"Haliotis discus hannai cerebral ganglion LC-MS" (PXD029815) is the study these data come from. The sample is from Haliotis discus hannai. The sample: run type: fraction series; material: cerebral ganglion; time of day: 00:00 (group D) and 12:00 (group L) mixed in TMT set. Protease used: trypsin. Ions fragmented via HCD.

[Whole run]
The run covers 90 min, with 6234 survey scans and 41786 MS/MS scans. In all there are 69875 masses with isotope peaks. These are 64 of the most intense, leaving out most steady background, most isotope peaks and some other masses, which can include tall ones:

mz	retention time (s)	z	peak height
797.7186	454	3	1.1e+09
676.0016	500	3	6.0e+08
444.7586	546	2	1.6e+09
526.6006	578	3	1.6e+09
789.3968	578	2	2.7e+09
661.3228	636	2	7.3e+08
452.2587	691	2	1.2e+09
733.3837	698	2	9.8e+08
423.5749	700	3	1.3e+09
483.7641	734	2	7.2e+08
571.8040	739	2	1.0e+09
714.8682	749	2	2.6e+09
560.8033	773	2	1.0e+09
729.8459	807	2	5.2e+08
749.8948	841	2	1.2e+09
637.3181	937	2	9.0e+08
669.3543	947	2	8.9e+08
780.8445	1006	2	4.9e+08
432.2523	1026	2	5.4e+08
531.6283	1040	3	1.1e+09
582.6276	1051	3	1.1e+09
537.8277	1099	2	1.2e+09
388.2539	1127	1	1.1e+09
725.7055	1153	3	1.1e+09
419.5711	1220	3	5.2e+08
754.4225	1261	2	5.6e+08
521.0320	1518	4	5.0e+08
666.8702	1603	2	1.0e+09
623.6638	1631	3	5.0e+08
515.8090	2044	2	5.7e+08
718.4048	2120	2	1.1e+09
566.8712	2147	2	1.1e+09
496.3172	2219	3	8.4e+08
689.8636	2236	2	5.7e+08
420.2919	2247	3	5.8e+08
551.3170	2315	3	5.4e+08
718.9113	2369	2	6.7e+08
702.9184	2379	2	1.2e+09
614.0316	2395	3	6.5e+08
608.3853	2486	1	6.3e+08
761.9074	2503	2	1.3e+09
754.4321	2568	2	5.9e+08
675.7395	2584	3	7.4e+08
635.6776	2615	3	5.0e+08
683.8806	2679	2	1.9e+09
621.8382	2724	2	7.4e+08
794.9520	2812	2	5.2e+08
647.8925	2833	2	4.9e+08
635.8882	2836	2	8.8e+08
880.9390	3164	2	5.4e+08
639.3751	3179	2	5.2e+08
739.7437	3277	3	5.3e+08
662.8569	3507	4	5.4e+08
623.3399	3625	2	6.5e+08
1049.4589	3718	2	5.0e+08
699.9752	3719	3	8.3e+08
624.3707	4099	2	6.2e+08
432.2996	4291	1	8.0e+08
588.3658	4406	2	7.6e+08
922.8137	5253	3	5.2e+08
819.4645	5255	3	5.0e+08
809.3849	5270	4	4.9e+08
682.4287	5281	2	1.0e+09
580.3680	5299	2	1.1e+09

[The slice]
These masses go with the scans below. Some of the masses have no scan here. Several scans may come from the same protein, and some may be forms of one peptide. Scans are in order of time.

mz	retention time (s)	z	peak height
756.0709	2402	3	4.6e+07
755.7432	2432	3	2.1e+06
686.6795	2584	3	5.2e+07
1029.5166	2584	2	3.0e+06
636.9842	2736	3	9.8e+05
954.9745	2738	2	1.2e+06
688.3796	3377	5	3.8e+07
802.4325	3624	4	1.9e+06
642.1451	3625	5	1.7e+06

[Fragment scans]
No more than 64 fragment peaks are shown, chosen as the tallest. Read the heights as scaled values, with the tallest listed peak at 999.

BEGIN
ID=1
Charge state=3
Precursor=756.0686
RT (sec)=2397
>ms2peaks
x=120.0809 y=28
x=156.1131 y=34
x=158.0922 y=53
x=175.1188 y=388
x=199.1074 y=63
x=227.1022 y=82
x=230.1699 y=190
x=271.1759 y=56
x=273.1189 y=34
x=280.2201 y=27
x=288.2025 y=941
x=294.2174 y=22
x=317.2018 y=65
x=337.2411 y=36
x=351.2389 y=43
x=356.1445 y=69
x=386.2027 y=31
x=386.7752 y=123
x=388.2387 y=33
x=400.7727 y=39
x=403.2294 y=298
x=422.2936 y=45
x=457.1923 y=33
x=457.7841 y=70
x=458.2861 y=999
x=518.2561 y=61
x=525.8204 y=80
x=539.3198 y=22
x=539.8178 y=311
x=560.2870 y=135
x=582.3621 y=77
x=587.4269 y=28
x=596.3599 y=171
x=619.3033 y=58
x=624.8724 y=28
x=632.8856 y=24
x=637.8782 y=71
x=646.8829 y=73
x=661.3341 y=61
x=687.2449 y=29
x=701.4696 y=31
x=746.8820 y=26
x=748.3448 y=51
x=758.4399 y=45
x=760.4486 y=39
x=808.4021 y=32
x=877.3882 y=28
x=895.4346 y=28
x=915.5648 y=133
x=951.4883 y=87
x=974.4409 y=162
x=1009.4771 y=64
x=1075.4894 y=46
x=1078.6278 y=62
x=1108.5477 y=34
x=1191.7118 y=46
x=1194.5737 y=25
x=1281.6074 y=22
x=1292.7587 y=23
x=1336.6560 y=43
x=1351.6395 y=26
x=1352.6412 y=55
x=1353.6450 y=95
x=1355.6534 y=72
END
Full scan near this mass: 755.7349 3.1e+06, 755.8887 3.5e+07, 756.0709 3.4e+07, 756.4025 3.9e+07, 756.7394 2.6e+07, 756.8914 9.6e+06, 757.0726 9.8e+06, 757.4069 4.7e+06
Likeliest peptide: [+229.1629]-K[+229.1629]NVDYLTPEETN[+0.9840]DLR
Conf.: near certain, 99%
Not ruled out: none
Source protein: Hemocyanin type 1 (A0A7R6RYX0, Haliotis discus)
Peak assignments:
* 175.1188 = y1
* 288.2025 = y2
* 403.2294 = y3
* 518.2561 = y4
* 619.3033 = y5
* 748.3448 = y6
* 877.3882 = y7
* 974.4409 = y8
* 1075.4894 = y9
* 1351.6395 = y11
* 587.4269 = b1
* 294.2174 = b1^2+
* 701.4696 = b2
* 351.2389 = b2^2+
* 400.7727 = b3^2+
* 915.5648 = b4
* 458.2861 = b4^2+
* 1078.6278 = b5
* 539.8178 = b5^2+
* 1191.7118 = b6
* 596.3599 = b6^2+
* 1292.7587 = b7
* 646.8829 = b7^2+
* 158.0922 = y1-17
* 271.1759 = y2-17
* 386.2027 = y3-17
* 637.8782 = b7-18^2+
* 199.1074 = TP internal
* 227.1022 = PE internal
* 356.1445 = PEE internal
* 457.1923 = TPEE internal
* 687.2449 = PEETN[+0.9840]D internal
* 230.1699 = tag ion

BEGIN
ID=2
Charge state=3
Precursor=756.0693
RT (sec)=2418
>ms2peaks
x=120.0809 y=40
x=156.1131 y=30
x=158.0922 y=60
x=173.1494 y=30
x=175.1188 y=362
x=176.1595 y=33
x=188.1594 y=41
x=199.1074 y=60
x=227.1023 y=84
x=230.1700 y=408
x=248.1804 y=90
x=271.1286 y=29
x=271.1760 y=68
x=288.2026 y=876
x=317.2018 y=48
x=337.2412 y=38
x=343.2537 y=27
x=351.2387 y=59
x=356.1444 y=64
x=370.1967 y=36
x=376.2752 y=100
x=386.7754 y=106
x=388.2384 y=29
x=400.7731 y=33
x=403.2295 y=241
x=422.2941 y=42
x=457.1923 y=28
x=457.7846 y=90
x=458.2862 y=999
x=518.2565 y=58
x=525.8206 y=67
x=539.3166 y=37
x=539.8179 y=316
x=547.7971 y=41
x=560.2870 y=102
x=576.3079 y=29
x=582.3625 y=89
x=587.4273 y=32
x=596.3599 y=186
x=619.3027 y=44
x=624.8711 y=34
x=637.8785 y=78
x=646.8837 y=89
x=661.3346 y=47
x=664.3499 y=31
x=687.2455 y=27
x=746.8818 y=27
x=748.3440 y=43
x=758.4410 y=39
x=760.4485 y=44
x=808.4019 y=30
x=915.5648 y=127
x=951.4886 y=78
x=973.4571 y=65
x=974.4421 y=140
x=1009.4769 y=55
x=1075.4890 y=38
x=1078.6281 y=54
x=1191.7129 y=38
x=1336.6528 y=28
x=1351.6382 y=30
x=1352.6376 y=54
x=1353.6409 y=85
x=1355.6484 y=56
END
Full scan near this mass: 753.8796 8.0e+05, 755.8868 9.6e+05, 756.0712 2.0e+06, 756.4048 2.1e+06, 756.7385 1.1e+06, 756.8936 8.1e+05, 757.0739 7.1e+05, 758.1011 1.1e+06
Same precursor as scan 1 and at about the same time. Recurring here: that scan's y2, y3, y4, y5, y6, y8, y9 and y11.
Likeliest peptide: [+229.1629]-K[+229.1629]NVDYLTPEETN[+0.9840]DLR
Conf.: near certain, 99%
Not ruled out: none
Source protein: Hemocyanin type 1 (A0A7R6RYX0, Haliotis discus)
Peak assignments:
* 175.1188 = y1
* 288.2026 = y2
* 403.2295 = y3
* 518.2565 = y4
* 619.3027 = y5
* 748.3440 = y6
* 974.4421 = y8
* 1075.4890 = y9
* 1351.6382 = y11
* 587.4273 = b1
* 351.2387 = b2^2+
* 400.7731 = b3^2+
* 915.5648 = b4
* 458.2862 = b4^2+
* 1078.6281 = b5
* 539.8179 = b5^2+
* 1191.7129 = b6
* 596.3599 = b6^2+
* 646.8837 = b7^2+
* 158.0922 = y1-17
* 271.1760 = y2-17
* 637.8785 = b7-18^2+
* 199.1074 = TP internal
* 227.1023 = PE internal
* 356.1444 = PEE internal
* 457.1923 = TPEE internal
* 687.2455 = PEETN[+0.9840]D internal
* 230.1700 = tag ion

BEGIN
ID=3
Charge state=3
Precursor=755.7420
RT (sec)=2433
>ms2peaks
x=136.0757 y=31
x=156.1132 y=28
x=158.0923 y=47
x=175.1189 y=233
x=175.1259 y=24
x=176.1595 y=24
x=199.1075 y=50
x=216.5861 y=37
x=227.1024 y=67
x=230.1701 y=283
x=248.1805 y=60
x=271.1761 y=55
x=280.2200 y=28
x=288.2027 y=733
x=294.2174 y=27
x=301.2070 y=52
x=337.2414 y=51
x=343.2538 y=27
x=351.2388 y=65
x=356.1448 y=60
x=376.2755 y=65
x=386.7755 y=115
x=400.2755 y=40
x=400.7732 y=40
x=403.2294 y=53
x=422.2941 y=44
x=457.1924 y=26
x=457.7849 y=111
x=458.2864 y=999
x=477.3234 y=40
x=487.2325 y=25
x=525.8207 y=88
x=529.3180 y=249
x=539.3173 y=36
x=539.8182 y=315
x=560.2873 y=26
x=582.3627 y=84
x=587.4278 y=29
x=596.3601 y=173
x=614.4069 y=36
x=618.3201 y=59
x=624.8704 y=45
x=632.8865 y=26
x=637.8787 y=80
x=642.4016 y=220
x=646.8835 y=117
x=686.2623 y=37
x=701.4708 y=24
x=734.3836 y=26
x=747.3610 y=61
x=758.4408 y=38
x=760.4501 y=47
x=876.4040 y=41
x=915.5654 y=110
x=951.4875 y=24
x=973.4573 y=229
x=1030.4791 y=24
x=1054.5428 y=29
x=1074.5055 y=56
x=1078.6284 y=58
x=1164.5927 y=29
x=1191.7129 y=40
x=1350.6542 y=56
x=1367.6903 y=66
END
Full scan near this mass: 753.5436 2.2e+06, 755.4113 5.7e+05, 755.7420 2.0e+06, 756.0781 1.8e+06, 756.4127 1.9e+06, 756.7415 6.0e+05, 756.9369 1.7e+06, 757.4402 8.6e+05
Against scan 1, the neutral mass is about 0.98 Da lighter. Recurring here: scan 1's b5, b5^2+, b6, b6^2+, b7^2+, y1, y2 and y3. Shifted by that mass: that scan's y5 to 618.3201, y6 to 747.3610, y7 to 876.4040, y8 to 973.4573, y9 to 1074.5055.
Likeliest peptide: [+229.1629]-K[+229.1629]NVDYLTPEETNDLR
Conf.: near certain, 99%
Not ruled out: none
Source protein: Hemocyanin type 1 (A0A7R6RYX0, Haliotis discus)
Peak assignments:
* 175.1189 = y1
* 288.2027 = y2
* 403.2294 = y3
* 618.3201 = y5
* 747.3610 = y6
* 876.4040 = y7
* 973.4573 = y8
* 487.2325 = y8^2+
* 1074.5055 = y9
* 1350.6542 = y11
* 587.4278 = b1
* 294.2174 = b1^2+
* 701.4708 = b2
* 351.2388 = b2^2+
* 400.7732 = b3^2+
* 915.5654 = b4
* 458.2864 = b4^2+
* 1078.6284 = b5
* 539.8182 = b5^2+
* 1191.7129 = b6
* 596.3601 = b6^2+
* 646.8835 = b7^2+
* 158.0923 = y1-17
* 271.1761 = y2-17
* 637.8787 = b7-18^2+
* 199.1075 = TP internal
* 227.1024 = PE internal
* 356.1448 = PEE internal
* 457.1924 = TPEE internal
* 686.2623 = PEETND internal
* 136.0757 = immonium Y
* 230.1701 = tag ion

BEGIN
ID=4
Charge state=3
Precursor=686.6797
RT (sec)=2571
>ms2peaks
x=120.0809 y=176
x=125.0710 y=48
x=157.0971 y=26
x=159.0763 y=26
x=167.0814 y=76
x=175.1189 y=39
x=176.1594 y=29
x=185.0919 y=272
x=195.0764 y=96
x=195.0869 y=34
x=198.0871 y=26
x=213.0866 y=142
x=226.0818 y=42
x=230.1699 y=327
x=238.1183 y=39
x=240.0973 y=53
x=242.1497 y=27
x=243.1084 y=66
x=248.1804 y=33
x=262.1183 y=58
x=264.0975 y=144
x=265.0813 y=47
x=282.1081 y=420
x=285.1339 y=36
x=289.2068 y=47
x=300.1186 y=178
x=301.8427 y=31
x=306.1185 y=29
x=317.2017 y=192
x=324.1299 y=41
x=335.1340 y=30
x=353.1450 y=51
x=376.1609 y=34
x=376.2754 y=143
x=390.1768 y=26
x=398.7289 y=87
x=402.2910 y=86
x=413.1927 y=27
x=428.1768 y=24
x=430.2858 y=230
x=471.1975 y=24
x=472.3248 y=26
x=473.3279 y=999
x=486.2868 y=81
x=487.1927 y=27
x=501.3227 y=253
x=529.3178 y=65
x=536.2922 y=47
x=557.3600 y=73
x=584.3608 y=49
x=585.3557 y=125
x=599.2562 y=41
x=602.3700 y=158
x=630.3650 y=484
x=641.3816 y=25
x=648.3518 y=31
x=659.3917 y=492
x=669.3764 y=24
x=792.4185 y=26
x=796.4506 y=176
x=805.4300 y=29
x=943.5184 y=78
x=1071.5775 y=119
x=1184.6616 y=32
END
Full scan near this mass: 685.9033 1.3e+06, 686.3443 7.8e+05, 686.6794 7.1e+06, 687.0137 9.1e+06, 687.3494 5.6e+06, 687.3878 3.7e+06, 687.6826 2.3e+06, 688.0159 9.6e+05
Likeliest peptide: DPSAGGFNQLGAFHGEPK[+229.1629]
Conf.: near certain, 99%
Not ruled out: none
Source protein: Hemocyanin type 1 (A0A7R6RYX0, Haliotis discus)
Peak assignments:
* 376.2754 = y1
* 473.3279 = y2
* 602.3700 = y3
* 659.3917 = y4
* 796.4506 = y5
* 398.7289 = y5^2+
* 943.5184 = y6
* 1071.5775 = y8
* 536.2922 = y8^2+
* 1184.6616 = y9
* 213.0866 = b2
* 300.1186 = b3
* 428.1768 = b5
* 584.3608 = y3-18
* 641.3816 = y4-18
* 648.3518 = y10-17^2+
* 195.0764 = b2-18
* 282.1081 = b3-18
* 353.1450 = b4-18
* 185.0919 = a2
* 159.0763 = SA internal
* 195.0869 = HG internal
* 242.1497 = QL internal
* 243.1084 = NQ internal
* 262.1183 = FN internal
* 285.1339 = FH internal
* 306.1185 = HGE-18 internal
* 324.1299 = HGE internal
* 376.1609 = GGFN internal
* 390.1768 = FNQ internal
* 413.1927 = GAFH internal
* 471.1975 = FHGE internal
* 120.0809 = immonium F
* 230.1699 = tag ion

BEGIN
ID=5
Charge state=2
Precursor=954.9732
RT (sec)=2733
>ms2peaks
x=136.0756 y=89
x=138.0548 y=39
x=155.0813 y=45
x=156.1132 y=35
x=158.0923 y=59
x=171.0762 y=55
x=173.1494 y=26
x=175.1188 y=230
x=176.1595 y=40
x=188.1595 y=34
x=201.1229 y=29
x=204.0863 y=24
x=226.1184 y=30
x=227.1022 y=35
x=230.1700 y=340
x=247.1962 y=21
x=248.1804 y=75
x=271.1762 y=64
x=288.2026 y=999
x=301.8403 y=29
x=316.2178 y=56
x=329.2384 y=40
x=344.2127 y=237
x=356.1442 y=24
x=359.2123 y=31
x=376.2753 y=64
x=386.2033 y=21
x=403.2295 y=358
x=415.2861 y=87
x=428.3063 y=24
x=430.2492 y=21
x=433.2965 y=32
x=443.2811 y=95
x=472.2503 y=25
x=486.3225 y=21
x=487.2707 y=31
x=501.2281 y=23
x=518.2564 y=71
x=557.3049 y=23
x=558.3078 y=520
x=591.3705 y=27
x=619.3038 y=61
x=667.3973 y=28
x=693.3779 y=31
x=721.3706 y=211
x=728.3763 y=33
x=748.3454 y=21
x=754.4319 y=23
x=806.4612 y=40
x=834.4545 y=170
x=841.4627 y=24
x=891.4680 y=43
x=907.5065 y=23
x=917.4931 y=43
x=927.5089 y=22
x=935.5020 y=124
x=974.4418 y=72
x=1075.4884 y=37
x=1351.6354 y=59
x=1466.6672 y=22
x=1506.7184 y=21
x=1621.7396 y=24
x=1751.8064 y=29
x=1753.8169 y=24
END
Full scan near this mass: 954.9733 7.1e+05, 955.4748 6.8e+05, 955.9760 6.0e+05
Against scan 1, this peptide measures about 357.25 Da lighter. Recurring here: that scan's y2, y3, y4, y5, y6, y8, y9 and y11. Moved by the same mass: scan 1's b2 to 344.2127 (b1 here), b4 to 558.3078 (b3 here), b5 to 721.3706 (b4 here), b6 to 834.4545 (b5 here), b7 to 935.5020 (b6 here).
Likeliest peptide: [+229.1629]-NVDYLTPEETN[+0.9840]DLR
Conf.: near certain, 99%
Not ruled out: none
Source protein: Hemocyanin type 1 (A0A7R6RYX0, Haliotis discus)
Peak assignments:
* 175.1188 = y1
* 288.2026 = y2
* 403.2295 = y3
* 518.2564 = y4
* 619.3038 = y5
* 748.3454 = y6
* 974.4418 = y8
* 1075.4884 = y9
* 1351.6354 = y11
* 1466.6672 = y12
* 344.2127 = b1
* 443.2811 = b2
* 558.3078 = b3
* 721.3706 = b4
* 834.4545 = b5
* 935.5020 = b6
* 1506.7184 = b11
* 1621.7396 = b12
* 158.0923 = y1-17
* 271.1762 = y2-17
* 386.2033 = y3-17
* 501.2281 = y4-17
* 917.4931 = b6-18
* 316.2178 = a1
* 415.2861 = a2
* 693.3779 = a4
* 806.4612 = a5
* 907.5065 = a6
* 227.1022 = PE internal
* 356.1442 = PEE internal
* 136.0756 = immonium Y
* 230.1700 = tag ion

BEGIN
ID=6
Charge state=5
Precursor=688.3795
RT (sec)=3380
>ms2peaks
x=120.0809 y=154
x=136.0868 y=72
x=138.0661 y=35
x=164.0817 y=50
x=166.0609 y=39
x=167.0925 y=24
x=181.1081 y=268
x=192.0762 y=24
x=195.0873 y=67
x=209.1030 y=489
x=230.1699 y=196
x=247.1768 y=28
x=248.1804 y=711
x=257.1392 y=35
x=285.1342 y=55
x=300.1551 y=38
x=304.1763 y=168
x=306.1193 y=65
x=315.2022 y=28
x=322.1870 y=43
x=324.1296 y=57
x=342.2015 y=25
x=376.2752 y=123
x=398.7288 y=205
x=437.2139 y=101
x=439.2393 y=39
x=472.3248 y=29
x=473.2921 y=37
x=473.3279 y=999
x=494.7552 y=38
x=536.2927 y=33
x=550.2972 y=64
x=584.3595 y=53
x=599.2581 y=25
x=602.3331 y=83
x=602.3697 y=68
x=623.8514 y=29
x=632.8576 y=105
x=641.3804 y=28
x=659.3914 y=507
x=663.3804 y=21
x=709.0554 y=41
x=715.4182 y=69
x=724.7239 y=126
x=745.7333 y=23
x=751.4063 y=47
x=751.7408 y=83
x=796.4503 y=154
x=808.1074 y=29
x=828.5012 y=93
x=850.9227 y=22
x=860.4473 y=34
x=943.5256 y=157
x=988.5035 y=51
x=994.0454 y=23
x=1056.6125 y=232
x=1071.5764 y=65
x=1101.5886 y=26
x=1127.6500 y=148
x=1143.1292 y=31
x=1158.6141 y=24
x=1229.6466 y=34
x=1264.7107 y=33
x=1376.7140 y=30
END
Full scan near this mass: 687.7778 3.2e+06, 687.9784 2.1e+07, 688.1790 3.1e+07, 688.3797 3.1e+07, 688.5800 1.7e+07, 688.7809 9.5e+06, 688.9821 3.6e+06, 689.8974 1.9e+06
Likeliest peptide: [+229.1629]-HALDLLEK[+229.1629]DPSAGGFNQLGAFHGEPK[+229.1629] with an M+2 precursor
Conf.: very likely, 85%
Not ruled out: none
Source protein: Hemocyanin type 1 (A0A7R6RYX0, Haliotis discus)
Peak assignments:
* 376.2752 = y1
* 473.3279 = y2
* 602.3697 = y3
* 659.3914 = y4
* 796.4503 = y5
* 398.7288 = y5^2+
* 943.5256 = y6
* 1071.5764 = y8
* 536.2927 = y8^2+
* 751.4063 = b17^3+
* 808.1074 = b19^3+
* 584.3595 = y3-18
* 641.3804 = y4-18
* 300.1551 = ALD internal
* 306.1193 = HGE-18 internal
* 324.1296 = HGE internal
* 342.2015 = LDL internal
* 602.3331 = EK[+229.1629]D internal
* 715.4182 = LEK[+229.1629]D internal
* 120.0809 = immonium F
* 230.1699 = tag ion
* 751.7408 = b17^3+ M+1

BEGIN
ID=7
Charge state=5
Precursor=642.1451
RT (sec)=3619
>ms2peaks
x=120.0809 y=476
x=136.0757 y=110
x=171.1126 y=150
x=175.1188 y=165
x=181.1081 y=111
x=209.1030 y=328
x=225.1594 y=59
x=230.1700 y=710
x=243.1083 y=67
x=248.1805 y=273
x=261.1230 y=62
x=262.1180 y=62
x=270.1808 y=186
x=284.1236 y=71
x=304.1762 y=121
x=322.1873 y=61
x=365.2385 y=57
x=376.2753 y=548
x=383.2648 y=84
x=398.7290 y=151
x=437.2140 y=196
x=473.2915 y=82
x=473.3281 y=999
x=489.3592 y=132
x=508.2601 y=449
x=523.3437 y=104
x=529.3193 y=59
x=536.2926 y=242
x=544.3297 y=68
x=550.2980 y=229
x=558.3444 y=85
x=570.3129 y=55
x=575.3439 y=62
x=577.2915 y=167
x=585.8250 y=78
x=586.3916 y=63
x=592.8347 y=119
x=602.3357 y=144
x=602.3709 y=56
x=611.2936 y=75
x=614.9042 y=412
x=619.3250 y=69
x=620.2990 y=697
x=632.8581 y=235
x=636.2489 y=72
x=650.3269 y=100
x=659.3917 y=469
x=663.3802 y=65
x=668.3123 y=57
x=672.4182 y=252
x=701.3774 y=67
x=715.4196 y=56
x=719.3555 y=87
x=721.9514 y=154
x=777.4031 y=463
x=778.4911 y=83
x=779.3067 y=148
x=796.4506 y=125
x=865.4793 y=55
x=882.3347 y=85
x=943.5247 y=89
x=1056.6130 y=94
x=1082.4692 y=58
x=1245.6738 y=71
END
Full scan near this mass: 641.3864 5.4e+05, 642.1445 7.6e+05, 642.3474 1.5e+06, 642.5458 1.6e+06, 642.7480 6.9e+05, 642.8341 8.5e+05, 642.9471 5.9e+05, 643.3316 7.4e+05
Compared with scan 4, the neutral mass is about 1148.67 Da heavier. Recurring here: scan 4's y1, y2, y3, y4, y5, y5^2+, y6 and y8^2+.
Likeliest peptide: HALDLLEK[+229.1629]DPSAGGFNQLGAFHGEPK[+229.1629]
Conf.: near certain, 99%
Not ruled out: none
Source protein: Hemocyanin type 1 (A0A7R6RYX0, Haliotis discus)
Peak assignments:
* 376.2753 = y1
* 473.3281 = y2
* 602.3709 = y3
* 659.3917 = y4
* 796.4506 = y5
* 398.7290 = y5^2+
* 943.5247 = y6
* 536.2926 = y8^2+
* 592.8347 = y9^2+
* 209.1030 = b2
* 322.1873 = b3
* 437.2140 = b4
* 550.2980 = b5
* 663.3802 = b6
* 575.3439 = b8^2+
* 632.8581 = b9^2+
* 304.1762 = b3-18
* 181.1081 = a2
* 171.1126 = LG internal
* 243.1083 = NQ internal
* 262.1180 = FN internal
* 284.1236 = GEP internal
* 473.2915 = K[+229.1629]D internal
* 602.3357 = EK[+229.1629]D internal
* 715.4196 = LEK[+229.1629]D internal
* 120.0809 = immonium F
* 230.1700 = tag ion

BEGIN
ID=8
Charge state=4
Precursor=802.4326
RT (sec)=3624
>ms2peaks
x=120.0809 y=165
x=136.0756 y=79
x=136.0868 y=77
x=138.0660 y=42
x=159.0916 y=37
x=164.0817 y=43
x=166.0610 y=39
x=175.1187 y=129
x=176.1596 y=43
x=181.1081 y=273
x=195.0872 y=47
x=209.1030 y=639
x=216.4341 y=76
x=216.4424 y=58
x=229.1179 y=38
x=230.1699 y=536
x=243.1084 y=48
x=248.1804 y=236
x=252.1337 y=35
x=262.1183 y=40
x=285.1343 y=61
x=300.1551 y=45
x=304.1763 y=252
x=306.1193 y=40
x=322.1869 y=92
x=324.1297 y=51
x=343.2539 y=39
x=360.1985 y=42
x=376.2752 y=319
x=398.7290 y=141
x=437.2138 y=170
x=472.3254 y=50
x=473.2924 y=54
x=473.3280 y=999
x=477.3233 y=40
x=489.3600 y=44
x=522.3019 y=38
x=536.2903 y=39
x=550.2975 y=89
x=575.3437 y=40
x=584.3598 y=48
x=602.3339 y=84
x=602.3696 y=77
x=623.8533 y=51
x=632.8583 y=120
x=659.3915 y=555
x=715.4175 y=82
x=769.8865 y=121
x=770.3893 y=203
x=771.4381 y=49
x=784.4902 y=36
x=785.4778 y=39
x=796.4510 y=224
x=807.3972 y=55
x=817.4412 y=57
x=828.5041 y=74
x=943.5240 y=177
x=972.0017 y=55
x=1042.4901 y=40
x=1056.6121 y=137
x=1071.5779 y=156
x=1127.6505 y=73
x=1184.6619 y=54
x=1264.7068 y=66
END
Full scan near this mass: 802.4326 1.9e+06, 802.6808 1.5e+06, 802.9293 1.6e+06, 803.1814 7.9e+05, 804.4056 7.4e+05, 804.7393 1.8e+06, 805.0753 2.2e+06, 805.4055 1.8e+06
Same neutral mass as scan 7, in a different charge state and at about the same time. Recurring here: scan 7's y1, y2, y3, y4, y5, y5^2+, y6 and y8^2+.
Likeliest peptide: HALDLLEK[+229.1629]DPSAGGFNQLGAFHGEPK[+229.1629]
Conf.: near certain, 99%
Not ruled out: none
Source protein: Hemocyanin type 1 (A0A7R6RYX0, Haliotis discus)
Peak assignments:
* 376.2752 = y1
* 473.3280 = y2
* 602.3696 = y3
* 659.3915 = y4
* 796.4510 = y5
* 398.7290 = y5^2+
* 943.5240 = y6
* 1071.5779 = y8
* 536.2903 = y8^2+
* 1184.6619 = y9
* 972.0017 = y17^2+
* 209.1030 = b2
* 322.1869 = b3
* 437.2138 = b4
* 550.2975 = b5
* 575.3437 = b8^2+
* 1264.7068 = b9
* 632.8583 = b9^2+
* 817.4412 = b14^2+
* 584.3598 = y3-18
* 304.1763 = b3-18
* 623.8533 = b9-18^2+
* 181.1081 = a2
* 522.3019 = a5
* 195.0872 = HG internal
* 229.1179 = LD internal
* 243.1084 = NQ internal
* 262.1183 = FN internal
* 285.1343 = FH internal
* 300.1551 = ALD internal
* 306.1193 = HGE-18 internal
* 324.1297 = HGE internal
* 473.2924 = K[+229.1629]D internal
* 602.3339 = EK[+229.1629]D internal
* 715.4175 = LEK[+229.1629]D internal
* 120.0809 = immonium F
* 230.1699 = tag ion

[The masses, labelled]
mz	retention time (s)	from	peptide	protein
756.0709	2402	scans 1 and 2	[+229.1629]-K[+229.1629]NVDYLTPEETN[+0.9840]DLR	Hemocyanin type 1 (A0A7R6RYX0)
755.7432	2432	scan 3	[+229.1629]-K[+229.1629]NVDYLTPEETNDLR	Hemocyanin type 1 (A0A7R6RYX0)
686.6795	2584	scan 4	DPSAGGFNQLGAFHGEPK[+229.1629]	Hemocyanin type 1 (A0A7R6RYX0)
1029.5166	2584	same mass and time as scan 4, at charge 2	DPSAGGFNQLGAFHGEPK[+229.1629]	Hemocyanin type 1 (A0A7R6RYX0)
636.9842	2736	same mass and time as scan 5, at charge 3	[+229.1629]-NVDYLTPEETN[+0.9840]DLR	Hemocyanin type 1 (A0A7R6RYX0)
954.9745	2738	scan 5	[+229.1629]-NVDYLTPEETN[+0.9840]DLR	Hemocyanin type 1 (A0A7R6RYX0)
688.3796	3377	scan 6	[+229.1629]-HALDLLEK[+229.1629]DPSAGGFNQLGAFHGEPK[+229.1629] with an M+2 precursor	Hemocyanin type 1 (A0A7R6RYX0)
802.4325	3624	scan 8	HALDLLEK[+229.1629]DPSAGGFNQLGAFHGEPK[+229.1629]	Hemocyanin type 1 (A0A7R6RYX0)
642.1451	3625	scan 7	HALDLLEK[+229.1629]DPSAGGFNQLGAFHGEPK[+229.1629]	Hemocyanin type 1 (A0A7R6RYX0)

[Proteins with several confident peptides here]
- Scans 1, 2, 3, 4, 5, 6, 7 and 8: 4 peptides of Hemocyanin type 1 (A0A7R6RYX0, Haliotis discus). These scans cover residues 857-897 of its 3420 residues.